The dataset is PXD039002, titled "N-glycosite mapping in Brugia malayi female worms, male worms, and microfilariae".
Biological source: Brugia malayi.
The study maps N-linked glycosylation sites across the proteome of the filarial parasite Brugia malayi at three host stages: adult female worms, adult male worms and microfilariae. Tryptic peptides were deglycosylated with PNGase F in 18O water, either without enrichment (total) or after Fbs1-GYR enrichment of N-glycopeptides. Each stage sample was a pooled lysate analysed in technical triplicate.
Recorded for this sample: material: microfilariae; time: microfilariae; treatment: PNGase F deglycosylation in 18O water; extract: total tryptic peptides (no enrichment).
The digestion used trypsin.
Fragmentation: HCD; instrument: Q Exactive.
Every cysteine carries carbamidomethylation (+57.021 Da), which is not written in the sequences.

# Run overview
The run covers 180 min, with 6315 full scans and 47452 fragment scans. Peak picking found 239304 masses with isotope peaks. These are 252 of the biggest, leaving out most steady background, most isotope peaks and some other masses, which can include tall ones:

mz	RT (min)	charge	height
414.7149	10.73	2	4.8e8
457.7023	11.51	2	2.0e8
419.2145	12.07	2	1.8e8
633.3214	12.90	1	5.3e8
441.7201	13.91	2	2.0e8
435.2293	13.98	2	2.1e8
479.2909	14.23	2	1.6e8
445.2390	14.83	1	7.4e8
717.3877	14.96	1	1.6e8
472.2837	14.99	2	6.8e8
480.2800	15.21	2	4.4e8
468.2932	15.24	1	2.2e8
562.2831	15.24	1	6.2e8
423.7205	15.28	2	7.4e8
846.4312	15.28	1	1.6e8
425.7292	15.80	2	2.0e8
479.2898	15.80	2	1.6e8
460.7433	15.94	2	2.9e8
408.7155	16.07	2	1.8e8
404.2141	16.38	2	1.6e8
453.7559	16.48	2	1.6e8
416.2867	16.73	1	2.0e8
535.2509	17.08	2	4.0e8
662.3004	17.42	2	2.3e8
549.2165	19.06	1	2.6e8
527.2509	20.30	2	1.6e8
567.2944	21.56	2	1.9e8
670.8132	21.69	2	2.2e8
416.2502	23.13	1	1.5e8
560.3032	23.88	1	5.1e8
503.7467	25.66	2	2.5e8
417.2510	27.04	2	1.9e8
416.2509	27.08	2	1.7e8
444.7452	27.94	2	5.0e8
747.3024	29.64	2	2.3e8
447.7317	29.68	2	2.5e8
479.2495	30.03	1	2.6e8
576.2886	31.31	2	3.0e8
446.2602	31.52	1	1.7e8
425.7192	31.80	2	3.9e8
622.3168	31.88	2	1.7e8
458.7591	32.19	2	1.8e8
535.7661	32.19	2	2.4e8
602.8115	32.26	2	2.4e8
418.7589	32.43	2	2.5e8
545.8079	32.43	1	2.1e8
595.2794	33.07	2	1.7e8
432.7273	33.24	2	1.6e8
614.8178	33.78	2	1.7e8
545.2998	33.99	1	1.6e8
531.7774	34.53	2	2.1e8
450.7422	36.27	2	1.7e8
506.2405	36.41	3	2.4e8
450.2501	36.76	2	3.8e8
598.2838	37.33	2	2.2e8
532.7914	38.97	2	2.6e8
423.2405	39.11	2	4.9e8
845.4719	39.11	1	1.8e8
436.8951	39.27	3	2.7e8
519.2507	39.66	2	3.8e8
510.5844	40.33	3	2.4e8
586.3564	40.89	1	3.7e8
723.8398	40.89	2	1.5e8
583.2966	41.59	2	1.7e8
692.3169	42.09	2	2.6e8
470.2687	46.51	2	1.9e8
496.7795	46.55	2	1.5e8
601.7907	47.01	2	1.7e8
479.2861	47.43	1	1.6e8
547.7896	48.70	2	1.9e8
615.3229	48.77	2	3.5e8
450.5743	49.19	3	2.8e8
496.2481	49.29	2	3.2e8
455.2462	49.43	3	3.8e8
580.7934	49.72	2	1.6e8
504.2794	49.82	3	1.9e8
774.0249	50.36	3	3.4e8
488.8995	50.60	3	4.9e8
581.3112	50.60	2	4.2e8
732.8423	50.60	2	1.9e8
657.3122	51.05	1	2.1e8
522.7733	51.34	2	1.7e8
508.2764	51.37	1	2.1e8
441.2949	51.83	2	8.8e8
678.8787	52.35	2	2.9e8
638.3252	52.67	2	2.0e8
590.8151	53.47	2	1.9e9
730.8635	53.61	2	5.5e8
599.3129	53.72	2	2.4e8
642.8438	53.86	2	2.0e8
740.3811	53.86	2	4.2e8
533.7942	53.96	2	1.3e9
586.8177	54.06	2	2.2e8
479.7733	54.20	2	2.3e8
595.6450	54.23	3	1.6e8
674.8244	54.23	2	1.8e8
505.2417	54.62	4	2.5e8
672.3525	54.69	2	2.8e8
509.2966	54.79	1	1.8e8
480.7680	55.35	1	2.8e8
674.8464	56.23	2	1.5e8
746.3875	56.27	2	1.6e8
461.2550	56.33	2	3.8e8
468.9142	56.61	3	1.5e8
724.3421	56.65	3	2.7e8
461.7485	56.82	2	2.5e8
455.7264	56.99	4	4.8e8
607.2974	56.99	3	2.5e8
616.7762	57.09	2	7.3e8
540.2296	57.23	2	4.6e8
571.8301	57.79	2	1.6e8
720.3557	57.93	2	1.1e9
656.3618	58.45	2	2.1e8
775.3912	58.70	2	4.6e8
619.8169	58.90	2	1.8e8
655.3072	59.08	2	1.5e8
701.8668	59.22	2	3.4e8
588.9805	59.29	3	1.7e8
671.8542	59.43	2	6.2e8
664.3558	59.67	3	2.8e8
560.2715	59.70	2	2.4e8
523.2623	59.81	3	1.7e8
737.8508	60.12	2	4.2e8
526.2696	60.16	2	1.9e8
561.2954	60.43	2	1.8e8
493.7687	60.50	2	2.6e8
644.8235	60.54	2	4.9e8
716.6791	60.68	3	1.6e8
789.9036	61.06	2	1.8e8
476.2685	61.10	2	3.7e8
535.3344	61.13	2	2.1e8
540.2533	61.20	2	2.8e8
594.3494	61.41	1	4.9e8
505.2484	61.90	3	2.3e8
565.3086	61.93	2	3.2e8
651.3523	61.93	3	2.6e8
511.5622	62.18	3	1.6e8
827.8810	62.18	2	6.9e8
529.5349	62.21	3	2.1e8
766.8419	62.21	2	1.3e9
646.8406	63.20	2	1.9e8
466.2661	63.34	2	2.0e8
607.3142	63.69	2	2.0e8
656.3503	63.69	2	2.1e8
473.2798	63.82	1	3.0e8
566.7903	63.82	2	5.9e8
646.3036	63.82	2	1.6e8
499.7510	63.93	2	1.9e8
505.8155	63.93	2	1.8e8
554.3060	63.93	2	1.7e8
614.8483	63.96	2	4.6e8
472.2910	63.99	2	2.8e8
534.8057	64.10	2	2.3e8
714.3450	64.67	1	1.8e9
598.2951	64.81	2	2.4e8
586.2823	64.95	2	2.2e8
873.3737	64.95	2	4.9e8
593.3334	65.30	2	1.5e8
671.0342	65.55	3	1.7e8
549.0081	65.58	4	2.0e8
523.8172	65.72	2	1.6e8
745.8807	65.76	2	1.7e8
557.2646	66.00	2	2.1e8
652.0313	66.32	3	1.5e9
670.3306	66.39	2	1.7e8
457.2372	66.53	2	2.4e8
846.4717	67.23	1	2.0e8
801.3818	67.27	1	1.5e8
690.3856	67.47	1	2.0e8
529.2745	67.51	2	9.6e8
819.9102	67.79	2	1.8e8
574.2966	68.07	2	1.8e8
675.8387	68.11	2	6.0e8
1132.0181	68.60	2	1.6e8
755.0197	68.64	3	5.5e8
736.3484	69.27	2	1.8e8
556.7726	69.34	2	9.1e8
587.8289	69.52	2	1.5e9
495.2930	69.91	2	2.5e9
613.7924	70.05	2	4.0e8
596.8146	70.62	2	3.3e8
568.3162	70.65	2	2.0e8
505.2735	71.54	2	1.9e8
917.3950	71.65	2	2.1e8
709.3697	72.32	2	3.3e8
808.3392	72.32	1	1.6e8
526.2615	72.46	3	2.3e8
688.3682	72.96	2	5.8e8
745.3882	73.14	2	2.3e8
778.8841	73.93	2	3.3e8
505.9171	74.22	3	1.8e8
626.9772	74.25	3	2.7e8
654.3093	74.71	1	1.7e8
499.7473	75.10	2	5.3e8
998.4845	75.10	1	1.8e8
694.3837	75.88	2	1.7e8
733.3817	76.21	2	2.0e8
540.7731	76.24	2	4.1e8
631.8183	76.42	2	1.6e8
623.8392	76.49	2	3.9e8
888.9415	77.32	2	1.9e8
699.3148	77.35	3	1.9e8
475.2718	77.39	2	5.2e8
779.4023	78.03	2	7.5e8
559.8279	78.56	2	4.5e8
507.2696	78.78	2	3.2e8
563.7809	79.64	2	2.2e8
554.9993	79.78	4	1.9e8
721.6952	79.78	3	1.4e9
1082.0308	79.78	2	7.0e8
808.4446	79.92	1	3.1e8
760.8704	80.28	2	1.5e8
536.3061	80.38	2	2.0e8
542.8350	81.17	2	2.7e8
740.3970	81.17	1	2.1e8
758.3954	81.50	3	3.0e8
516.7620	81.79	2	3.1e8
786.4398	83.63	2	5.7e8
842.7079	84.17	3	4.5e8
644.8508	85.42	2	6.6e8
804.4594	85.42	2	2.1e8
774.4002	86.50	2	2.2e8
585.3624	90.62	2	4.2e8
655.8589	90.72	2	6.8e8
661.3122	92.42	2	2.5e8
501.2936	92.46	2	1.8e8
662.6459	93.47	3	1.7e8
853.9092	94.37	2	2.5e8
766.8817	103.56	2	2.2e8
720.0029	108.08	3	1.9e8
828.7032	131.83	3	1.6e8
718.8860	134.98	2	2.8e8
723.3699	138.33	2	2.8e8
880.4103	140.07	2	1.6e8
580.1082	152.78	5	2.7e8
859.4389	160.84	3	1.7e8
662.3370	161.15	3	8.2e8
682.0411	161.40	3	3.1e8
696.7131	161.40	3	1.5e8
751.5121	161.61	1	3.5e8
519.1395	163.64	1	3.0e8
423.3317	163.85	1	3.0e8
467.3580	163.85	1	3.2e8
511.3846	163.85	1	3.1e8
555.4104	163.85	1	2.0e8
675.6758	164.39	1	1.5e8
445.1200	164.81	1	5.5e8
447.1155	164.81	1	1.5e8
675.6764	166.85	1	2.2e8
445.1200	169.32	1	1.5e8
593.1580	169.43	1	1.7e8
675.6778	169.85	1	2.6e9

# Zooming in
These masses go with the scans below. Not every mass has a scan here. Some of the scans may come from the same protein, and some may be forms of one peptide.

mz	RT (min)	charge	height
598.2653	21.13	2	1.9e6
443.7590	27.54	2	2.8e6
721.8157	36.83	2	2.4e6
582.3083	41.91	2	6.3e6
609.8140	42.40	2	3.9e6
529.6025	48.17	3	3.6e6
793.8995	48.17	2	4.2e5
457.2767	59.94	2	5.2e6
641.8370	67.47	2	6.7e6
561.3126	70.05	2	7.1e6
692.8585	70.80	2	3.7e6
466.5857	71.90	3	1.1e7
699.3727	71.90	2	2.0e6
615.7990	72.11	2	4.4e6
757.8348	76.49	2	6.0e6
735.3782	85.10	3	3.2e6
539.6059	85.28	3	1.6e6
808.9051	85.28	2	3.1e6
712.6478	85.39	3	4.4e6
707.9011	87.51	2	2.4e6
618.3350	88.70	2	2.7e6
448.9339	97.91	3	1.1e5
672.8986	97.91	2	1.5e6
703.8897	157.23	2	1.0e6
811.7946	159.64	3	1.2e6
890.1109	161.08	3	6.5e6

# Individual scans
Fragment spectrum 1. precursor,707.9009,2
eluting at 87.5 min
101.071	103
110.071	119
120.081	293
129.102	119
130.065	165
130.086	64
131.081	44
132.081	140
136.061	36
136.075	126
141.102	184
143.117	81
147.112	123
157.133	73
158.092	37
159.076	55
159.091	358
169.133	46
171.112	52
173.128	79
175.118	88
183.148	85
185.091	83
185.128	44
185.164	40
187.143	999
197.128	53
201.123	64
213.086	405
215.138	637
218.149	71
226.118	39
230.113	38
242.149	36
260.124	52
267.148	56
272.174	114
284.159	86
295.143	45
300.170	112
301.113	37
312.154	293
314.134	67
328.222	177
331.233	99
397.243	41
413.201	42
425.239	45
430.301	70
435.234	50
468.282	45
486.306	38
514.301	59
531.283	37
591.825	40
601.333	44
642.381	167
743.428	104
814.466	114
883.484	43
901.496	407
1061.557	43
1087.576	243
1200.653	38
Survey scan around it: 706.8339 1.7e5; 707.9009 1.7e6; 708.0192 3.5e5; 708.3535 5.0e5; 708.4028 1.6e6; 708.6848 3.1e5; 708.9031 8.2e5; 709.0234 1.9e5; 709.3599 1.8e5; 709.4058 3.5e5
Ranked matches:
  TLLWSATPDVIAK (confidence 99%)
Peak annotations: 129.102 [y1-H2O], 130.086 [y1-NH3], 131.081 [int SA-CO], 147.112 [y1], 157.133 [int IA-CO], 159.076 [int SA], 159.091 [imm. W], 185.091 [int PD-CO], 185.128 [int IA], 187.143 [a2], 197.128 [b2-H2O], 201.123 [y2-NH3], 213.086 [int PD], 215.138 [b2], 218.149 [y2], 260.124 [int SAT], 272.174 [int LW-CO], 300.170 [int LW], 312.154 [int PDV], 314.134 [int TPD], 328.222 [b3], 331.233 [y3], 413.201 [int TPDV], 425.239 [int PDVI], 430.301 [y4], 486.306 [a4], 514.301 [b4], 591.825 [y11-H2O++], 601.333 [b5], 642.381 [y6], 743.428 [y7], 814.466 [y8], 883.484 [y9-H2O], 901.496 [y9], 1087.576 [y10], 1200.653 [y11]

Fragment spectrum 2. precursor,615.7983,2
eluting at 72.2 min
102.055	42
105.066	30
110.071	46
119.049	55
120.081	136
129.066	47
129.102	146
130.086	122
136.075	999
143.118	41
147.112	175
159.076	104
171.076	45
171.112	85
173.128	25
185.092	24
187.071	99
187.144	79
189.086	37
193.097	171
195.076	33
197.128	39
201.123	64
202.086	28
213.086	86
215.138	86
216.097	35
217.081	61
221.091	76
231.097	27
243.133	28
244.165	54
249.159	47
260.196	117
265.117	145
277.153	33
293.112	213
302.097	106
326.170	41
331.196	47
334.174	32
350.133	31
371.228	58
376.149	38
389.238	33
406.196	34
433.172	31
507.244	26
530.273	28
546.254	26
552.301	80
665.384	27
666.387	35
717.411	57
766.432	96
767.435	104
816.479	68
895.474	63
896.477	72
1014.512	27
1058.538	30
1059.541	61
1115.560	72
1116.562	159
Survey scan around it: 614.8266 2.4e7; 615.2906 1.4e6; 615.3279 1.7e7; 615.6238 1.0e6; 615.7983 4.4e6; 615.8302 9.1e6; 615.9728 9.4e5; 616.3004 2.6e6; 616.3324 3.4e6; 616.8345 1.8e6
Ranked matches:
  TDTDLYEFVK (confidence 60%)
  other (confidence 40%)
Peak annotations: 102.055 [imm. E], 120.081 [imm. F], 129.102 [y1-H2O], 130.086 [y1-NH3], 136.075 [imm. Y], 147.112 [y1], 189.086 [a2], 217.081 [b2], 334.174 [y5-H2O++], 406.196 [int LYE], 895.474 [y7-H2O], 1014.512 [y8]
Looks chimeric with: IGYETIYEIK (2+, m/z 614.83): 171.112 [b2], 260.196 [y2], 389.238 [y3], 552.301 [y4], 665.384 [y5], 766.432 [y6], 1058.538 [y8], 1115.560 [y9]

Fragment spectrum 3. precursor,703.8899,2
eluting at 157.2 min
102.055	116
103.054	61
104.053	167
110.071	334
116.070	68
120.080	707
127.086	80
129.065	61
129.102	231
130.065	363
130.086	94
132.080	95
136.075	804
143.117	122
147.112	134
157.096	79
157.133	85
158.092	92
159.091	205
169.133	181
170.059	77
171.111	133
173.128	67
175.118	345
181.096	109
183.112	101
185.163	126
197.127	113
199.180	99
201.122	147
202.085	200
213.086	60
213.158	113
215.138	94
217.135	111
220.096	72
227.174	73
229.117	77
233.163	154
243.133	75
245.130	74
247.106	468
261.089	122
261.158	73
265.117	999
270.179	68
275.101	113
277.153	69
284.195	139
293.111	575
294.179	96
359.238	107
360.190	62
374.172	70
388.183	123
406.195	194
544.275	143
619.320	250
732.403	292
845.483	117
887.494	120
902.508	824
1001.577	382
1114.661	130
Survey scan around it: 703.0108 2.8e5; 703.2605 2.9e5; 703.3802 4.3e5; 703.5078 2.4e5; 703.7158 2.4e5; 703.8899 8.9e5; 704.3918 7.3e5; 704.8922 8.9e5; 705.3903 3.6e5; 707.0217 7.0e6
Ranked matches:
  EYLVGLLMEIAR (confidence 99%)
Peak annotations: 102.055 [a1], 104.053 [imm. M], 129.102 [int VG-CO], 136.075 [imm. Y], 143.117 [int GL-CO], 157.096 [int VG], 158.092 [y1-NH3], 171.111 [int GL], 175.118 [y1], 185.163 [int LV-CO], 199.180 [int LL-CO], 213.158 [int LV], 215.138 [int EI-CO], 217.135 [int LM-CO], 227.174 [int LL], 243.133 [int EI], 245.130 [int LM], 261.089 [int ME], 265.117 [a2], 270.179 [int LVG], 275.101 [b2-H2O], 277.153 [int YL], 284.195 [int GLL], 293.111 [b2], 359.238 [y3], 374.172 [int LME], 388.183 [b3-H2O], 406.195 [b3], 544.275 [b5-H2O], 619.320 [y5], 732.403 [y6], 845.483 [y7], 902.508 [y8], 1001.577 [y9], 1114.661 [y10]

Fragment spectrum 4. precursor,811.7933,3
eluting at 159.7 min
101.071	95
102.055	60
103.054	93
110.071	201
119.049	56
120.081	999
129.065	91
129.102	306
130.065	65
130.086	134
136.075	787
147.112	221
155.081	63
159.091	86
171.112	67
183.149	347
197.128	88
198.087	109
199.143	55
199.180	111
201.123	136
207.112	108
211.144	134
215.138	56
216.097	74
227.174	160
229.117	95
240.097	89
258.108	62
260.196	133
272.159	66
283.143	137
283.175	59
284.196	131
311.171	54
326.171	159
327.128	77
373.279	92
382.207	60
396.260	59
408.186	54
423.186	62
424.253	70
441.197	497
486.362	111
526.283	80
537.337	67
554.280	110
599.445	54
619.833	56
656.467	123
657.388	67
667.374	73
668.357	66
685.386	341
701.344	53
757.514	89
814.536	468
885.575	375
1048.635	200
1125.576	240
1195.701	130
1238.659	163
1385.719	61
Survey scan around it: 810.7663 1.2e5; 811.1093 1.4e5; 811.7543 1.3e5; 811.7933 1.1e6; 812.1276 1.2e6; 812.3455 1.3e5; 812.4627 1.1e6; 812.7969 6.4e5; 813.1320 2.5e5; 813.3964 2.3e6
Ranked matches:
  KIEQSVPIDDIFYAGTGLLLLK (confidence 99%)
Peak annotations: 101.071 [imm. Q], 102.055 [imm. E], 120.081 [imm. F], 129.065 [int AG], 129.102 [y1-H2O], 130.086 [y1-NH3], 136.075 [imm. Y], 147.112 [y1], 171.112 [int GL], 183.149 [int PI-CO], 197.128 [int VP], 198.087 [int QS-H2O], 199.180 [int LL-CO], 201.123 [int ID-CO], 211.144 [int PI], 216.097 [int QS], 227.174 [int LL], 229.117 [int ID], 240.097 [int EQ-H2O], 258.108 [int EQ], 260.196 [y2], 272.159 [int TGL], 284.196 [int GLL], 326.171 [int PID], 373.279 [y3], 441.197 [int PIDD], 486.362 [y4], 554.280 [b10-H2O++], 599.445 [y5], 619.833 [b11++], 656.467 [y6], 657.388 [a6], 667.374 [b6-H2O], 668.357 [b6-NH3], 685.386 [b6], 701.344 [int PIDDIF], 757.514 [y7], 814.536 [y8], 885.575 [y9], 1048.635 [y10], 1125.576 [b10], 1195.701 [y11], 1238.659 [b11], 1385.719 [b12]

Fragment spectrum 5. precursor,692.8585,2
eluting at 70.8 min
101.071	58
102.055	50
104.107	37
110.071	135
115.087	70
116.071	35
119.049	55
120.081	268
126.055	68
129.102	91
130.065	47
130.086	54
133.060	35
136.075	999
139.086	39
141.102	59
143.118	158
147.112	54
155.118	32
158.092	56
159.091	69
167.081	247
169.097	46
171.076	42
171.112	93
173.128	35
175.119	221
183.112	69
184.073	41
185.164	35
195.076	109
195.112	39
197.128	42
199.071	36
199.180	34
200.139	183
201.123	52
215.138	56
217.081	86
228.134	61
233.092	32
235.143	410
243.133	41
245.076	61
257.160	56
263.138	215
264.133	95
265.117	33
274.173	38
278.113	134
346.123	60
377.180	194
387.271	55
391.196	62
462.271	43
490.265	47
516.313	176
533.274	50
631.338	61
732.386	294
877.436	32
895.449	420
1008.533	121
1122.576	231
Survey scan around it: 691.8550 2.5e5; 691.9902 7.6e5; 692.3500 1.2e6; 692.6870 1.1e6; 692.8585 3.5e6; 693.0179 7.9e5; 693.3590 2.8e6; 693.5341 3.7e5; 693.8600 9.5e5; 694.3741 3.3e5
Ranked matches:
  VYNLYTDEIVR (confidence 99%)
Peak annotations: 102.055 [imm. E], 136.075 [imm. Y], 158.092 [y1-NH3], 175.119 [y1], 199.071 [int TD-H2O], 200.139 [int NL-CO], 215.138 [int EI-CO], 217.081 [int TD], 228.134 [int NL], 235.143 [a2], 243.133 [int EI], 245.076 [int DE], 257.160 [y2-NH3], 263.138 [b2], 265.117 [int YT], 278.113 [int YN], 346.123 [int TDE], 377.180 [b3], 387.271 [y3], 391.196 [int YNL], 462.271 [a4], 490.265 [b4], 516.313 [y4], 631.338 [y5], 732.386 [y6], 877.436 [y7-H2O], 895.449 [y7], 1008.533 [y8], 1122.576 [y9]

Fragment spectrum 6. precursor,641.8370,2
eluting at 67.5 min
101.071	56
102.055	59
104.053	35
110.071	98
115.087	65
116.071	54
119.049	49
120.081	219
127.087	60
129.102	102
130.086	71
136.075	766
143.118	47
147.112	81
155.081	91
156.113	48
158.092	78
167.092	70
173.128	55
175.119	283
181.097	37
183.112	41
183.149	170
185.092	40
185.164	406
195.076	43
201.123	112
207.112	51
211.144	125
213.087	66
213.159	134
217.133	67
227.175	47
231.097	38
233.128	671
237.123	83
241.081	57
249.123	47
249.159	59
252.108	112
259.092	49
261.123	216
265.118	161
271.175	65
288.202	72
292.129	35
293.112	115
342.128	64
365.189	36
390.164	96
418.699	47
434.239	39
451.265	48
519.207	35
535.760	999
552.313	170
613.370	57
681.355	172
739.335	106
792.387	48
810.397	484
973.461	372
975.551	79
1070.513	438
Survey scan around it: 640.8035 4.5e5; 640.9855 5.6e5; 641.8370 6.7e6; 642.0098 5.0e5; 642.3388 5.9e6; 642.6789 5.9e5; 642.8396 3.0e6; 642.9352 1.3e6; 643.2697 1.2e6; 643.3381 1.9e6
Ranked matches:
  VLPYEETYLR (confidence 99%)
Peak annotations: 102.055 [imm. E], 136.075 [imm. Y], 158.092 [y1-NH3], 175.119 [y1], 183.149 [int LP-CO], 185.164 [a2], 211.144 [int LP], 213.087 [int ET-H2O], 213.159 [b2], 231.097 [int ET], 233.128 [int PY-CO], 237.123 [int TY-CO], 241.081 [int EE-H2O], 259.092 [int EE], 261.123 [int PY], 265.118 [int TY], 271.175 [y2-NH3], 288.202 [y2], 293.112 [int YE], 390.164 [int PYE], 434.239 [y3-NH3], 451.265 [y3], 519.207 [int PYEE], 535.760 [y8++], 552.313 [y4], 681.355 [y5], 792.387 [y6-H2O], 810.397 [y6], 973.461 [y7], 1070.513 [y8]

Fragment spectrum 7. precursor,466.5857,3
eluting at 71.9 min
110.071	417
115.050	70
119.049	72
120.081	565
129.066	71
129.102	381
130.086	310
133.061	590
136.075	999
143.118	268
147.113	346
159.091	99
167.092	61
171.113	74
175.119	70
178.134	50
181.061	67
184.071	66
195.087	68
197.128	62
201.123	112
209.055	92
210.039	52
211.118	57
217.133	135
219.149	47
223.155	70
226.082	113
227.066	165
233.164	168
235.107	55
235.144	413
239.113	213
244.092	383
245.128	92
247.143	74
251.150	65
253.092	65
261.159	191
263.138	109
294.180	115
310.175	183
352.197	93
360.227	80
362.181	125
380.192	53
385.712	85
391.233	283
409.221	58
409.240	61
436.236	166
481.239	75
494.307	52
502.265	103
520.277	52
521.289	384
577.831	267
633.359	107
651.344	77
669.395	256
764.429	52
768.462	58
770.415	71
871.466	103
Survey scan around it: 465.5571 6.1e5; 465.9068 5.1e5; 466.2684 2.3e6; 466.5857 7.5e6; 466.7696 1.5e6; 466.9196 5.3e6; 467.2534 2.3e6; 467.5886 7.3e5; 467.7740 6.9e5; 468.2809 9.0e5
Ranked matches:
  DQLGITHIEPFK (confidence 99%)
Peak annotations: 110.071 [imm. H], 120.081 [imm. F], 129.102 [y1-H2O], 130.086 [y1-NH3], 147.113 [y1], 226.082 [b2-H2O], 227.066 [b2-NH3], 244.092 [b2], 294.180 [y2], 352.197 [int ITH], 362.181 [int HIE-H2O], 380.192 [int HIE], 385.712 [y6++], 391.233 [y3], 409.221 [int GITH], 436.236 [y7++], 481.239 [int THIE], 502.265 [y4-H2O], 520.277 [y4], 521.289 [y9++], 577.831 [y10++], 633.359 [y5], 770.415 [y6], 871.466 [y7]

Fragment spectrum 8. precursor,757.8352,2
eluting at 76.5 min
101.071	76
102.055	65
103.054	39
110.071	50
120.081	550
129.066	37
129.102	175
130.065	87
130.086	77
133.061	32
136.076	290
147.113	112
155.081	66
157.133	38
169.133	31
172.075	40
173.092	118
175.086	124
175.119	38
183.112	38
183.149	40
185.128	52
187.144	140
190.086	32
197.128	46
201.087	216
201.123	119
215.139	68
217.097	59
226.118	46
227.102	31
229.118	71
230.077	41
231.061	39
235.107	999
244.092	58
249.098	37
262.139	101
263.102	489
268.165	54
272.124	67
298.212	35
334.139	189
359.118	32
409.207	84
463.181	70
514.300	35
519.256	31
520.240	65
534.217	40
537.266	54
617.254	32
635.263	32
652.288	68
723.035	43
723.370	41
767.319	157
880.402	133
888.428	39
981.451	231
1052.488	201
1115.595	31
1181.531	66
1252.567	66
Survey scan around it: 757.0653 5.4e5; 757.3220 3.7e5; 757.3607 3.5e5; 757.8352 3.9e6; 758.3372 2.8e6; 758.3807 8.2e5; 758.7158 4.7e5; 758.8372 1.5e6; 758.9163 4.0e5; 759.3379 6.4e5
Ranked matches:
  DFAEATLDDQFDK (confidence 99%)
Peak annotations: 101.071 [imm. Q], 102.055 [imm. E], 120.081 [imm. F], 129.102 [y1-H2O], 130.086 [y1-NH3], 147.113 [y1], 155.081 [int AT-H2O], 173.092 [int AT], 187.144 [int TL-CO], 197.128 [int TL-H2O], 201.087 [int AE], 201.123 [int LD-CO], 215.139 [int TL], 229.118 [int LD], 231.061 [int DD], 235.107 [a2], 244.092 [int DQ], 262.139 [y2], 263.102 [b2], 272.124 [int AEA], 334.139 [b3], 359.118 [int DDQ], 409.207 [y3], 463.181 [b4], 519.256 [y4-H2O], 520.240 [y4-NH3], 534.217 [b5], 537.266 [y4], 617.254 [b6-H2O], 635.263 [b6], 652.288 [y5], 767.319 [y6], 880.402 [y7], 981.451 [y8], 1052.488 [y9], 1181.531 [y10], 1252.567 [y11]

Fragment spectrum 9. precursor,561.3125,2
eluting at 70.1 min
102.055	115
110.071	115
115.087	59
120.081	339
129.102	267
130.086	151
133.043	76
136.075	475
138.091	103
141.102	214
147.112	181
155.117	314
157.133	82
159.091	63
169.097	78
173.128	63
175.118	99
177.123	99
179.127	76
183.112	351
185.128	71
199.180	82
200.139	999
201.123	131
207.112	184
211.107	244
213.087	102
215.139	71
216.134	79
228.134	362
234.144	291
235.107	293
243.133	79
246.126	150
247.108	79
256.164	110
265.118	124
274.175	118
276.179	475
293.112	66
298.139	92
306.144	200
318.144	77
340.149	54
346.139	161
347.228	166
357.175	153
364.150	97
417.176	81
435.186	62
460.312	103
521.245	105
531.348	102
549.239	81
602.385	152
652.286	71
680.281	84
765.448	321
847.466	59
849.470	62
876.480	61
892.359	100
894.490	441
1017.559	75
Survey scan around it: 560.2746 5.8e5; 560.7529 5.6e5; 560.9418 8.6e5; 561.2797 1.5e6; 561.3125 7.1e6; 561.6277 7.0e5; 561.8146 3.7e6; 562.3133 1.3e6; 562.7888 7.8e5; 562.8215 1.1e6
Ranked matches:
  NLEYAALLSK (confidence 99%)
Peak annotations: 102.055 [imm. E], 129.102 [y1-H2O], 130.086 [y1-NH3], 136.075 [imm. Y], 147.112 [y1], 157.133 [int AL-CO], 173.128 [int LS-CO], 183.112 [int LS-H2O], 185.128 [int AL], 200.139 [a2], 201.123 [int LS], 207.112 [int YA-CO], 211.107 [b2-NH3], 215.139 [int LE-CO], 216.134 [y2-H2O], 228.134 [b2], 234.144 [y2], 235.107 [int YA], 243.133 [int LE], 256.164 [int AAL], 265.118 [int EY-CO], 293.112 [int EY], 306.144 [int YAA], 340.149 [b3-NH3], 346.139 [int EYA-H2O], 347.228 [y3], 357.175 [b3], 364.150 [int EYA], 435.186 [int EYAA], 460.312 [y4], 531.348 [y5], 602.385 [y6], 765.448 [y7], 876.480 [y8-H2O], 894.490 [y8]

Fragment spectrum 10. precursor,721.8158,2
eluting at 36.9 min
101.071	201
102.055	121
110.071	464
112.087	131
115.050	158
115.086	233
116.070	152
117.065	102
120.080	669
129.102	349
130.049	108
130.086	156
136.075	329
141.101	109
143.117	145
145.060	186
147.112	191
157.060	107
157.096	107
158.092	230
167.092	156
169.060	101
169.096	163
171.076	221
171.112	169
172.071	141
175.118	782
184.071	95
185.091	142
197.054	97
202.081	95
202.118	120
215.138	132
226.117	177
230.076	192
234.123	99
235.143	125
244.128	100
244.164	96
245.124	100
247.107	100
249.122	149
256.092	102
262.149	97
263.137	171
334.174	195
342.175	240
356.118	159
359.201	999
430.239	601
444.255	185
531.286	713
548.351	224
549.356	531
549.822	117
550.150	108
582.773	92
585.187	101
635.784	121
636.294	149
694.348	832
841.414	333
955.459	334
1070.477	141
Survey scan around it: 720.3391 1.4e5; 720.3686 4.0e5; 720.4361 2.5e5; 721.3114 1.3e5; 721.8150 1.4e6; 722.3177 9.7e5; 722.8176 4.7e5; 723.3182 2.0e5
Ranked matches:
  SGGGNDNFYTAPSR (confidence 99%)
Peak annotations: 112.087 [imm. R-NH3], 115.050 [int GG], 117.065 [a2], 120.080 [imm. F], 136.075 [imm. Y], 141.101 [int AP-CO], 145.060 [b2], 157.096 [int PS-CO], 158.092 [y1-NH3], 169.096 [int AP], 172.071 [int GN], 175.118 [y1], 184.071 [b3-H2O], 185.091 [int PS], 202.081 [b3], 230.076 [int ND], 245.124 [y2-NH3], 262.149 [y2], 342.175 [y3-NH3], 356.118 [b5-NH3], 359.201 [y3], 430.239 [y4], 531.286 [y5], 585.187 [b7-NH3], 694.348 [y6], 841.414 [y7], 955.459 [y8], 1070.477 [y9]

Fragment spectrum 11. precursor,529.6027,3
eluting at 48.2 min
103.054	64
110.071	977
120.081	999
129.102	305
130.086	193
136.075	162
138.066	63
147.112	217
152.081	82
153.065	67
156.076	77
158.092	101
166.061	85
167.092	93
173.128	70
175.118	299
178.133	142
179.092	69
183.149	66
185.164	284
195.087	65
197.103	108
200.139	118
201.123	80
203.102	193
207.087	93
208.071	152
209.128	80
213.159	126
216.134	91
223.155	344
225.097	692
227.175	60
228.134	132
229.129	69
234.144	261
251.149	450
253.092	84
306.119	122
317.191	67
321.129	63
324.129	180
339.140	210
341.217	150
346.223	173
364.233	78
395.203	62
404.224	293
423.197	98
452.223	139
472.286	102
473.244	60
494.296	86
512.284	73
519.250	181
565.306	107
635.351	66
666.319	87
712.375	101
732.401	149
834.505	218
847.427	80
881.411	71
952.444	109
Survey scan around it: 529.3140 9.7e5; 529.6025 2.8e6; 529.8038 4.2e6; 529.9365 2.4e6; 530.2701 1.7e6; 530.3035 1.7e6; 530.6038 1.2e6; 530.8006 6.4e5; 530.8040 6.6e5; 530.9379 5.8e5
Ranked matches:
  LVADHVASGAFDSAAR (confidence 99%)
Peak annotations: 110.071 [imm. H], 120.081 [imm. F], 158.092 [y1-NH3], 175.118 [y1], 185.164 [a2], 213.159 [b2], 229.129 [y2-NH3], 317.191 [y3], 324.129 [int ADH], 395.203 [int HVAS], 404.224 [y4], 423.197 [int VADH], 519.250 [y5], 635.351 [b6], 666.319 [y6], 881.411 [y9], 952.444 [y10]
Looks chimeric with: SHNLLFISK (2+, m/z 529.80): 147.112 [y1], 225.097 [b2], 234.144 [y2], 339.140 [b3], 452.223 [b4], 494.296 [y4], 565.306 [b5], 712.375 [b6], 834.505 [y7]

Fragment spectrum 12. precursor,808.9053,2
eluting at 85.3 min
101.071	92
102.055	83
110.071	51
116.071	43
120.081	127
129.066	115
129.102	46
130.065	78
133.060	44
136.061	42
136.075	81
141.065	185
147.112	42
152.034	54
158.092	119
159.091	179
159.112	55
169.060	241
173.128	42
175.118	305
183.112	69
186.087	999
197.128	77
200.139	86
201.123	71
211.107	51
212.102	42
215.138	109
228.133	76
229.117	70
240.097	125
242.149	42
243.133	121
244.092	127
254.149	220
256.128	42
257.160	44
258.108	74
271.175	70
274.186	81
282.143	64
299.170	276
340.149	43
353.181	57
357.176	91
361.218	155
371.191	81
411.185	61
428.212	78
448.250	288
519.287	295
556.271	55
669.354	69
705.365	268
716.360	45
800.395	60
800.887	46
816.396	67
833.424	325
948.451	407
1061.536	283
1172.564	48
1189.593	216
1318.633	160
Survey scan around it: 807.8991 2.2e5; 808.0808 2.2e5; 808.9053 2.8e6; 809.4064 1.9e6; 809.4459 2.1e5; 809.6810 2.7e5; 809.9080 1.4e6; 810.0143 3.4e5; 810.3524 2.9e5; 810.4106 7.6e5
Ranked matches:
  ANIEQLDQWASSVR (confidence 99%)
Peak annotations: 101.071 [imm. Q], 102.055 [imm. E], 158.092 [a2], 159.091 [imm. W], 169.060 [b2-NH3], 175.118 [y1], 186.087 [b2], 200.139 [int NI-CO], 201.123 [int LD-CO], 215.138 [int IE-CO], 228.133 [int NI], 229.117 [int LD], 240.097 [int EQ-H2O], 242.149 [int QL], 243.133 [int IE], 244.092 [int DQ], 257.160 [y2-NH3], 258.108 [int EQ], 271.175 [a3], 274.186 [y2], 282.143 [b3-NH3], 299.170 [b3], 353.181 [int IEQ-H2O], 357.176 [int NIE], 361.218 [y3], 371.191 [int IEQ], 411.185 [b4-NH3], 428.212 [b4], 448.250 [y4], 519.287 [y5], 556.271 [b5], 669.354 [b6], 705.365 [y6], 716.360 [y12++], 800.395 [precursor-NH3++], 816.396 [y7-NH3], 833.424 [y7], 948.451 [y8], 1061.536 [y9], 1172.564 [y10-NH3], 1189.593 [y10], 1318.633 [y11]

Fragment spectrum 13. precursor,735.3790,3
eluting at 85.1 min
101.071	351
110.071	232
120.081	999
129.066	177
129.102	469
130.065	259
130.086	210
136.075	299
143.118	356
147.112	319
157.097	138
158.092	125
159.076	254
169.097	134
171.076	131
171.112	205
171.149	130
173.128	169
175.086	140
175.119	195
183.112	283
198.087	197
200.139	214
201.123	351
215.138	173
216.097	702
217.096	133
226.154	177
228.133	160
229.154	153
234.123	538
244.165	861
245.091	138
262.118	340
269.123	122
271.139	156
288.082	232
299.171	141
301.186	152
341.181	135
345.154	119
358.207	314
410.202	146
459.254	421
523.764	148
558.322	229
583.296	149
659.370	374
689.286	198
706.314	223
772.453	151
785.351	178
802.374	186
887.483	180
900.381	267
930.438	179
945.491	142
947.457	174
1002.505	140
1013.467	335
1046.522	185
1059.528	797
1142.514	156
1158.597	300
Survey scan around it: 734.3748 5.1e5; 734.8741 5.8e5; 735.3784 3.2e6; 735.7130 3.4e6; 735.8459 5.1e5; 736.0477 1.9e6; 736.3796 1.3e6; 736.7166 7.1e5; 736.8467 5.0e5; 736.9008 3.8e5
Ranked matches: no peptide assigned

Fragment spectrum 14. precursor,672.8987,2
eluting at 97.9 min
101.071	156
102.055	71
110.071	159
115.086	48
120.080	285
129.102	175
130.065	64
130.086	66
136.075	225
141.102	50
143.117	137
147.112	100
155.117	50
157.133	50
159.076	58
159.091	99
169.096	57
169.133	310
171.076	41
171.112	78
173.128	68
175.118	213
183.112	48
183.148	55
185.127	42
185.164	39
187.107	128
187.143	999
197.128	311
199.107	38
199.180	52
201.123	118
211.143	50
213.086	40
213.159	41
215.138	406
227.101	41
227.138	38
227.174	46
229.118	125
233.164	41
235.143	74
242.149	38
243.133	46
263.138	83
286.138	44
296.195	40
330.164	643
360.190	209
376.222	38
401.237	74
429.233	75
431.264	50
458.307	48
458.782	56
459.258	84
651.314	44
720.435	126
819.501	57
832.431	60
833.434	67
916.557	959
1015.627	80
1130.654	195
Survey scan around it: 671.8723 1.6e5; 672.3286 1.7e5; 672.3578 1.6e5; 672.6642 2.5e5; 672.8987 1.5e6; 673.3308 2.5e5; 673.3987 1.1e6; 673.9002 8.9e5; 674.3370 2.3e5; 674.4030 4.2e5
Ranked matches:
  TLDVPVYVLAVR (confidence 99%)
Peak annotations: 136.075 [imm. Y], 143.117 [int AV-CO], 157.133 [int LA-CO], 171.112 [int AV], 175.118 [y1], 185.127 [int LA], 185.164 [int VL-CO], 187.143 [a2], 197.128 [b2-H2O], 201.123 [int LD-CO], 213.159 [int VL], 215.138 [b2], 229.118 [int LD], 235.143 [int VY-CO], 263.138 [int VY], 296.195 [int VPV], 330.164 [b3], 360.190 [int PVY], 376.222 [int YVL], 401.237 [a4], 429.233 [b4], 458.307 [y4], 458.782 [y8++], 459.258 [int VPVY], 720.435 [y6], 819.501 [y7], 916.557 [y8], 1015.627 [y9], 1130.654 [y10]

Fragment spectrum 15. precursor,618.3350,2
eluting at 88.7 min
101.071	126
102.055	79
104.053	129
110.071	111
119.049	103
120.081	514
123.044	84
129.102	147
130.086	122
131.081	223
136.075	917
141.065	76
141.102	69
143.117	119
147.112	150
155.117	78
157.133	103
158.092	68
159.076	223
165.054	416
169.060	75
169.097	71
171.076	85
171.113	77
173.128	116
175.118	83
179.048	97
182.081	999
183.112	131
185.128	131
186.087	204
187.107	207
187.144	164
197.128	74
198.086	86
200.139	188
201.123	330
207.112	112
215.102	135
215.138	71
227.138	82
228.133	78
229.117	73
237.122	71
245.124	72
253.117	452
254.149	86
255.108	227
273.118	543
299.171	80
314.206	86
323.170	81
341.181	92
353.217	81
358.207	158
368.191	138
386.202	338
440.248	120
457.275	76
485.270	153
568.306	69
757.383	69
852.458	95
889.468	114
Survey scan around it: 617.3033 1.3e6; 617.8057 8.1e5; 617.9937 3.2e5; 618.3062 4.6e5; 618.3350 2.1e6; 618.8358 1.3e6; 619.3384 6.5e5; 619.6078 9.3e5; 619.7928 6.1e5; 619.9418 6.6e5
Ranked matches:
  SANLVGQSIIAY (confidence 99%)
Peak annotations: 101.071 [imm. Q], 131.081 [a2], 136.075 [imm. Y], 141.065 [b2-H2O], 157.133 [int IA-CO], 158.092 [int AN-CO], 159.076 [b2], 173.128 [int SI-CO], 182.081 [y1], 183.112 [int SI-H2O], 185.128 [int IA], 186.087 [int AN], 200.139 [int NL-CO], 201.123 [int SI], 228.133 [int NL], 245.124 [a3], 253.117 [y2], 255.108 [b3-H2O], 273.118 [b3], 299.171 [int ANL], 314.206 [int SII], 358.207 [a4], 368.191 [b4-H2O], 386.202 [b4], 457.275 [a5], 485.270 [b5], 757.383 [b8], 852.458 [b9-H2O]

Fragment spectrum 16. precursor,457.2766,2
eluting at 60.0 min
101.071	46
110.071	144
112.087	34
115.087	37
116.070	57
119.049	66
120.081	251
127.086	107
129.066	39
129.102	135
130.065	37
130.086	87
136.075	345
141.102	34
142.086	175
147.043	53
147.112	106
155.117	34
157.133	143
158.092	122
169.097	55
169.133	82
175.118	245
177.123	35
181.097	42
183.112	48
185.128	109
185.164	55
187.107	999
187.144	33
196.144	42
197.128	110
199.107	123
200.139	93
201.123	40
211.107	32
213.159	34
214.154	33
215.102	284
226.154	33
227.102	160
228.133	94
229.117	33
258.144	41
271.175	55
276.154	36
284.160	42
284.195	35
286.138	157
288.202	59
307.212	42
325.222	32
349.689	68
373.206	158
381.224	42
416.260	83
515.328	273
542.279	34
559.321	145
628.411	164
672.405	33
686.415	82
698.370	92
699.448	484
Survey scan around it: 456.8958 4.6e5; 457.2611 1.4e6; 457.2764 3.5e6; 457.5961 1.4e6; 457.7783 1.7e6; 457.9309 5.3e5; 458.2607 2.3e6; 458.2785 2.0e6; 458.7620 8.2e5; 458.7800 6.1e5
Ranked matches:
  DVALVQLR (confidence 99%)
Peak annotations: 101.071 [imm. Q], 112.087 [imm. R-NH3], 157.133 [int AL-CO], 158.092 [y1-NH3], 175.118 [y1], 185.128 [int AL], 185.164 [int LV-CO], 187.107 [a2], 200.139 [int VQ-CO], 213.159 [int LV], 215.102 [b2], 228.133 [int VQ], 258.144 [a3], 271.175 [y2-NH3], 284.195 [int VAL], 286.138 [b3], 288.202 [y2], 416.260 [y3], 515.328 [y4], 628.411 [y5], 699.448 [y6]

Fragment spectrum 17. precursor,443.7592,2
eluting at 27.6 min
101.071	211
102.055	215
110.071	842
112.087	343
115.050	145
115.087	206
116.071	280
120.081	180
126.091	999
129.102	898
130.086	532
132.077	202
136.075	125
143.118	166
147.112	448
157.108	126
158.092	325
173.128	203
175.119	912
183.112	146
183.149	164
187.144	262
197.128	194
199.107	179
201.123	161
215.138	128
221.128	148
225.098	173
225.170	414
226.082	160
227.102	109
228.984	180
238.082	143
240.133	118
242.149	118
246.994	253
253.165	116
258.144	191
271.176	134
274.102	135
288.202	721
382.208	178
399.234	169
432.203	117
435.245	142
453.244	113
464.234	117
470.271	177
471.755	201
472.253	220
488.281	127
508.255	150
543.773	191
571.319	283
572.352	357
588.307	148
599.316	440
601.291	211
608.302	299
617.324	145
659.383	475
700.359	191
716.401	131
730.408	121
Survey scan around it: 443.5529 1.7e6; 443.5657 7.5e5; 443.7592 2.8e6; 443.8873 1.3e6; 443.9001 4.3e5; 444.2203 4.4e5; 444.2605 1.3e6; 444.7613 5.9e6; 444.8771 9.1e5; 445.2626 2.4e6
Ranked matches:
  RIEAELR (confidence 65%)
  RLEAELR (confidence 35%)
Peak annotations, assuming the first: 102.055 [imm. E], 112.087 [imm. R-NH3], 157.108 [y1-H2O], 158.092 [y1-NH3], 175.119 [y1], 253.165 [b2-NH3], 271.176 [y2-NH3], 288.202 [y2], 382.208 [b3-NH3], 399.234 [b3], 435.245 [precursor-NH3++], 453.244 [b4-NH3], 470.271 [b4], 488.281 [y4], 571.319 [a5], 599.316 [b5], 617.324 [y5], 730.408 [y6]

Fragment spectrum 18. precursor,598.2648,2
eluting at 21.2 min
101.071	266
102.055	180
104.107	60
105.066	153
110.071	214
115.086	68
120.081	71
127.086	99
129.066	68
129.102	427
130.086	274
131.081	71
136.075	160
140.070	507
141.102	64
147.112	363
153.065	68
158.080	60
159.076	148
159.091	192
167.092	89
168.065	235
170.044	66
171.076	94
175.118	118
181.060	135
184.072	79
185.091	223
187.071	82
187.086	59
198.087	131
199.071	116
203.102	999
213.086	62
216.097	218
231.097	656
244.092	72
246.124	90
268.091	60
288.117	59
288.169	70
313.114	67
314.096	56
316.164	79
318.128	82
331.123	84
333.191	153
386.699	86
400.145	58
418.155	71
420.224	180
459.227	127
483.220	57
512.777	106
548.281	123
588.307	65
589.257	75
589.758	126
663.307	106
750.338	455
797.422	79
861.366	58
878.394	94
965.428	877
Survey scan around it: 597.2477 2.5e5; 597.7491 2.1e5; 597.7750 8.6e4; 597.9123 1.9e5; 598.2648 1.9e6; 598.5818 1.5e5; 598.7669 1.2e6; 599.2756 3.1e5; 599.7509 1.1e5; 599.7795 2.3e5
Ranked matches:
  TESQSDQSWK (confidence 99%)
Peak annotations: 101.071 [imm. Q], 102.055 [imm. E], 129.102 [y1-H2O], 130.086 [y1-NH3], 147.112 [y1], 159.091 [imm. W], 198.087 [int SQ-H2O], 203.102 [a2], 213.086 [b2-H2O], 216.097 [int SQ], 231.097 [b2], 244.092 [int DQ], 313.114 [int QSD-H2O], 316.164 [y2-NH3], 318.128 [b3], 331.123 [int QSD], 333.191 [y2], 418.155 [int SQSD], 420.224 [y3], 483.220 [y8++], 548.281 [y4], 589.257 [precursor-H2O++], 663.307 [y5], 750.338 [y6], 861.366 [y7-NH3], 878.394 [y7], 965.428 [y8]

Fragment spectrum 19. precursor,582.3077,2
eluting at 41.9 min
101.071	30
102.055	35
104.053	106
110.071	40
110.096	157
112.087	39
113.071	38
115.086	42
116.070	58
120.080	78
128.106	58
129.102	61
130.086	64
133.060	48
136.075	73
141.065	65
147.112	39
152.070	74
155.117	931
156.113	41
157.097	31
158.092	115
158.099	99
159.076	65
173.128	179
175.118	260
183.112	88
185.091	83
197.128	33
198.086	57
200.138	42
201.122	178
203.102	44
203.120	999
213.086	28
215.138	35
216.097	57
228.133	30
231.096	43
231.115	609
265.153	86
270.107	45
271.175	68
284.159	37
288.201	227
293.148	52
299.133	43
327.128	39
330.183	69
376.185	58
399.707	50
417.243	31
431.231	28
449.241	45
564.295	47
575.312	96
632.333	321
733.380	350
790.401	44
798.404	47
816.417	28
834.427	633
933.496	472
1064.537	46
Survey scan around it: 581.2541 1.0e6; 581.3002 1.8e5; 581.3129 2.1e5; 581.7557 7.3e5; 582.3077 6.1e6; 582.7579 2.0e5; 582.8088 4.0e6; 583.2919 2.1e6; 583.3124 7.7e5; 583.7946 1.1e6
Ranked matches:
  VMVTTGGTELR (confidence 99%)
Peak annotations: 102.055 [imm. E], 104.053 [imm. M], 112.087 [imm. R-NH3], 141.065 [int TG-H2O], 158.092 [y1-NH3], 159.076 [int TG], 173.128 [int VT-CO], 175.118 [y1], 183.112 [int VT-H2O], 185.091 [int TT-H2O], 198.086 [int TGG-H2O], 201.122 [int VT], 203.102 [int TT], 203.120 [a2], 213.086 [int TE-H2O], 216.097 [int TGG], 231.096 [int TE], 231.115 [b2], 271.175 [y2-NH3], 288.201 [y2], 330.183 [b3], 417.243 [y3], 431.231 [b4], 575.312 [y5], 632.333 [y6], 733.380 [y7], 816.417 [y8-H2O], 834.427 [y8], 933.496 [y9], 1064.537 [y10]

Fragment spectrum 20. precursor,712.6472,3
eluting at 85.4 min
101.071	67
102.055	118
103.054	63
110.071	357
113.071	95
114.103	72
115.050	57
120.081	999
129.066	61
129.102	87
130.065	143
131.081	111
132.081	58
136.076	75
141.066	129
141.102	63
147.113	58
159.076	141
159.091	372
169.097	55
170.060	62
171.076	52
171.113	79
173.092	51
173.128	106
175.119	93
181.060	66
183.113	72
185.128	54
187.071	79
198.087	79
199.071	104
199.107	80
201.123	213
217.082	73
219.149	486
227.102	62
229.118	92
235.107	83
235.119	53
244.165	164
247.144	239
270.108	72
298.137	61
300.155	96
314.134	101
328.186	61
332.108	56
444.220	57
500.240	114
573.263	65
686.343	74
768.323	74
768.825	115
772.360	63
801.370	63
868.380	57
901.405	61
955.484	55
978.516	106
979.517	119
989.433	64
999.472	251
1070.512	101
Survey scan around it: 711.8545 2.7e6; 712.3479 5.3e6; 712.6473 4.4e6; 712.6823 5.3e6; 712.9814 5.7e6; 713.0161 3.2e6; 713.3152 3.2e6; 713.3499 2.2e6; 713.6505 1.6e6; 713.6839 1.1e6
Ranked matches:
  GTGGQSIWGEDFEDEFHPK (confidence 90%)
Peak annotations: 101.071 [imm. Q], 102.055 [imm. E], 110.071 [imm. H], 120.081 [imm. F], 129.102 [y1-H2O], 131.081 [a2], 141.066 [b2-H2O], 147.113 [y1], 159.076 [b2], 159.091 [imm. W], 198.087 [b3-H2O], 244.165 [y2], 768.323 [y12++], 768.825 [y12++ isotope], 772.360 [y6], 868.380 [y14++], 901.405 [y7], 989.433 [y17++]

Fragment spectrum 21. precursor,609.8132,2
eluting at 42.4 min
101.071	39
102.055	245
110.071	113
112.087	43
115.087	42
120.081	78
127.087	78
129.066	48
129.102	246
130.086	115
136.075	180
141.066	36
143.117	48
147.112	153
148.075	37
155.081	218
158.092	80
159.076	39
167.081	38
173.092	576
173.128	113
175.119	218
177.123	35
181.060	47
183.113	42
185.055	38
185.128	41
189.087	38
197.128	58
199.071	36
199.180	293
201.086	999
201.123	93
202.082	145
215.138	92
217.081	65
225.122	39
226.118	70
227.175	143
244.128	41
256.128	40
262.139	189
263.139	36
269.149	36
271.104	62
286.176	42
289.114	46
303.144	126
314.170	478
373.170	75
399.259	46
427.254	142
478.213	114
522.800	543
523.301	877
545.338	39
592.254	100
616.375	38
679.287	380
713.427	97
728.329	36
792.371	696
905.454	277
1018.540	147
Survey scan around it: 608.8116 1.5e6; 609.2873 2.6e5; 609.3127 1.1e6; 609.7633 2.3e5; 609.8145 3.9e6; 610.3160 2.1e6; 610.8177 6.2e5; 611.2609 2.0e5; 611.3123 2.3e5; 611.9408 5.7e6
Ranked matches:
  AELILSNSEDK (confidence 99%)
Peak annotations: 102.055 [imm. E], 129.102 [y1-H2O], 130.086 [y1-NH3], 147.112 [y1], 173.092 [a2], 173.128 [int LS-CO], 183.113 [int LS-H2O], 189.087 [int SE-CO], 199.071 [int SE-H2O], 199.180 [int LI-CO], 201.086 [b2], 201.123 [int LS], 202.082 [int SN], 217.081 [int SE], 227.175 [int LI], 244.128 [y2-H2O], 262.139 [y2], 271.104 [int SNS-H2O], 286.176 [a3], 289.114 [int SNS], 314.170 [b3], 373.170 [y3-H2O], 399.259 [a4], 427.254 [b4], 478.213 [y4], 592.254 [y5], 679.287 [y6], 792.371 [y7], 905.454 [y8], 1018.540 [y9]

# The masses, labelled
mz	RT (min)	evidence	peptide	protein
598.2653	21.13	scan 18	TESQSDQSWK	Bma-cgh-1
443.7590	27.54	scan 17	RIEAELR (I or L uncertain)	Bma-cgh-1
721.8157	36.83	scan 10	SGGGNDNFYTAPSR	bma-copa-1
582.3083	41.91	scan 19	VMVTTGGTELR	Bma-cgh-1
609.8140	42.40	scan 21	AELILSNSEDK	bma-copa-1
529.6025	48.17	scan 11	LVADHVASGAFDSAAR	bma-copa-1
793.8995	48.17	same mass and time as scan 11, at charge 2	LVADHVASGAFDSAAR	bma-copa-1
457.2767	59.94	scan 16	DVALVQLR	bma-copa-1
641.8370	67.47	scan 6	VLPYEETYLR	bma-cyn-15
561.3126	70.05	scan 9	NLEYAALLSK	bma-copa-1
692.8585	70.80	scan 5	VYNLYTDEIVR	bma-cyn-15
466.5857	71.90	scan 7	DQLGITHIEPFK	bma-copa-1
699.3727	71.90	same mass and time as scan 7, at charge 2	DQLGITHIEPFK	bma-copa-1
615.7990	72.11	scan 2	TDTDLYEFVK (uncertain)	bma-cyn-15, if the peptide is right
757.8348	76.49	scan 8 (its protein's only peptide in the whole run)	DFAEATLDDQFDK	Bm4070 (A0A0H5S3D3) (rests on one peptide)
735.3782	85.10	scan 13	unknown	-
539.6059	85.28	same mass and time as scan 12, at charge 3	ANIEQLDQWASSVR	bma-rpn-5
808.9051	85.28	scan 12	ANIEQLDQWASSVR	bma-rpn-5
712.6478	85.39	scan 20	GTGGQSIWGEDFEDEFHPK	bma-cyn-15
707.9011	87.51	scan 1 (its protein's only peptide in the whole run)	TLLWSATPDVIAK	bma-obr-3 (rests on one peptide)
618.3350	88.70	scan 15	SANLVGQSIIAY	bma-copa-1
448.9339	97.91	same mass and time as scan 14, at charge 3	TLDVPVYVLAVR	bma-copa-1
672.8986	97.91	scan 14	TLDVPVYVLAVR	bma-copa-1
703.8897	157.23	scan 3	EYLVGLLMEIAR	bma-copa-1
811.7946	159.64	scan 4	KIEQSVPIDDIFYAGTGLLLLK	bma-copa-1
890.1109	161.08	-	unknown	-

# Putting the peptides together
- Scans 3, 4, 7, 9, 10, 11, 14, 15, 16 and 21: 10 peptides of Coatomer subunit alpha (bma-copa-1, A0A0H5S3R0). These scans cover residues 268-278, 358-365, 455-476, 508-517, 572-583, 626-637, 914-927, 941-956, 960-971 and 1074-1085 of its 1239 residues.
- Scans 5, 6 and 20: 3 peptides of peptidylprolyl isomerase (bma-cyn-15, A0A0K0JR80). These scans cover residues 294-303, 613-623 and 795-813 of its 890 residues. Scan 2 may belong here too.
- Scans 17, 18 and 19: 3 peptides of RNA helicase (Bma-cgh-1, A0A4E9FBG8). These scans cover residues 5-14, 136-146 and 388-394 of its 471 residues.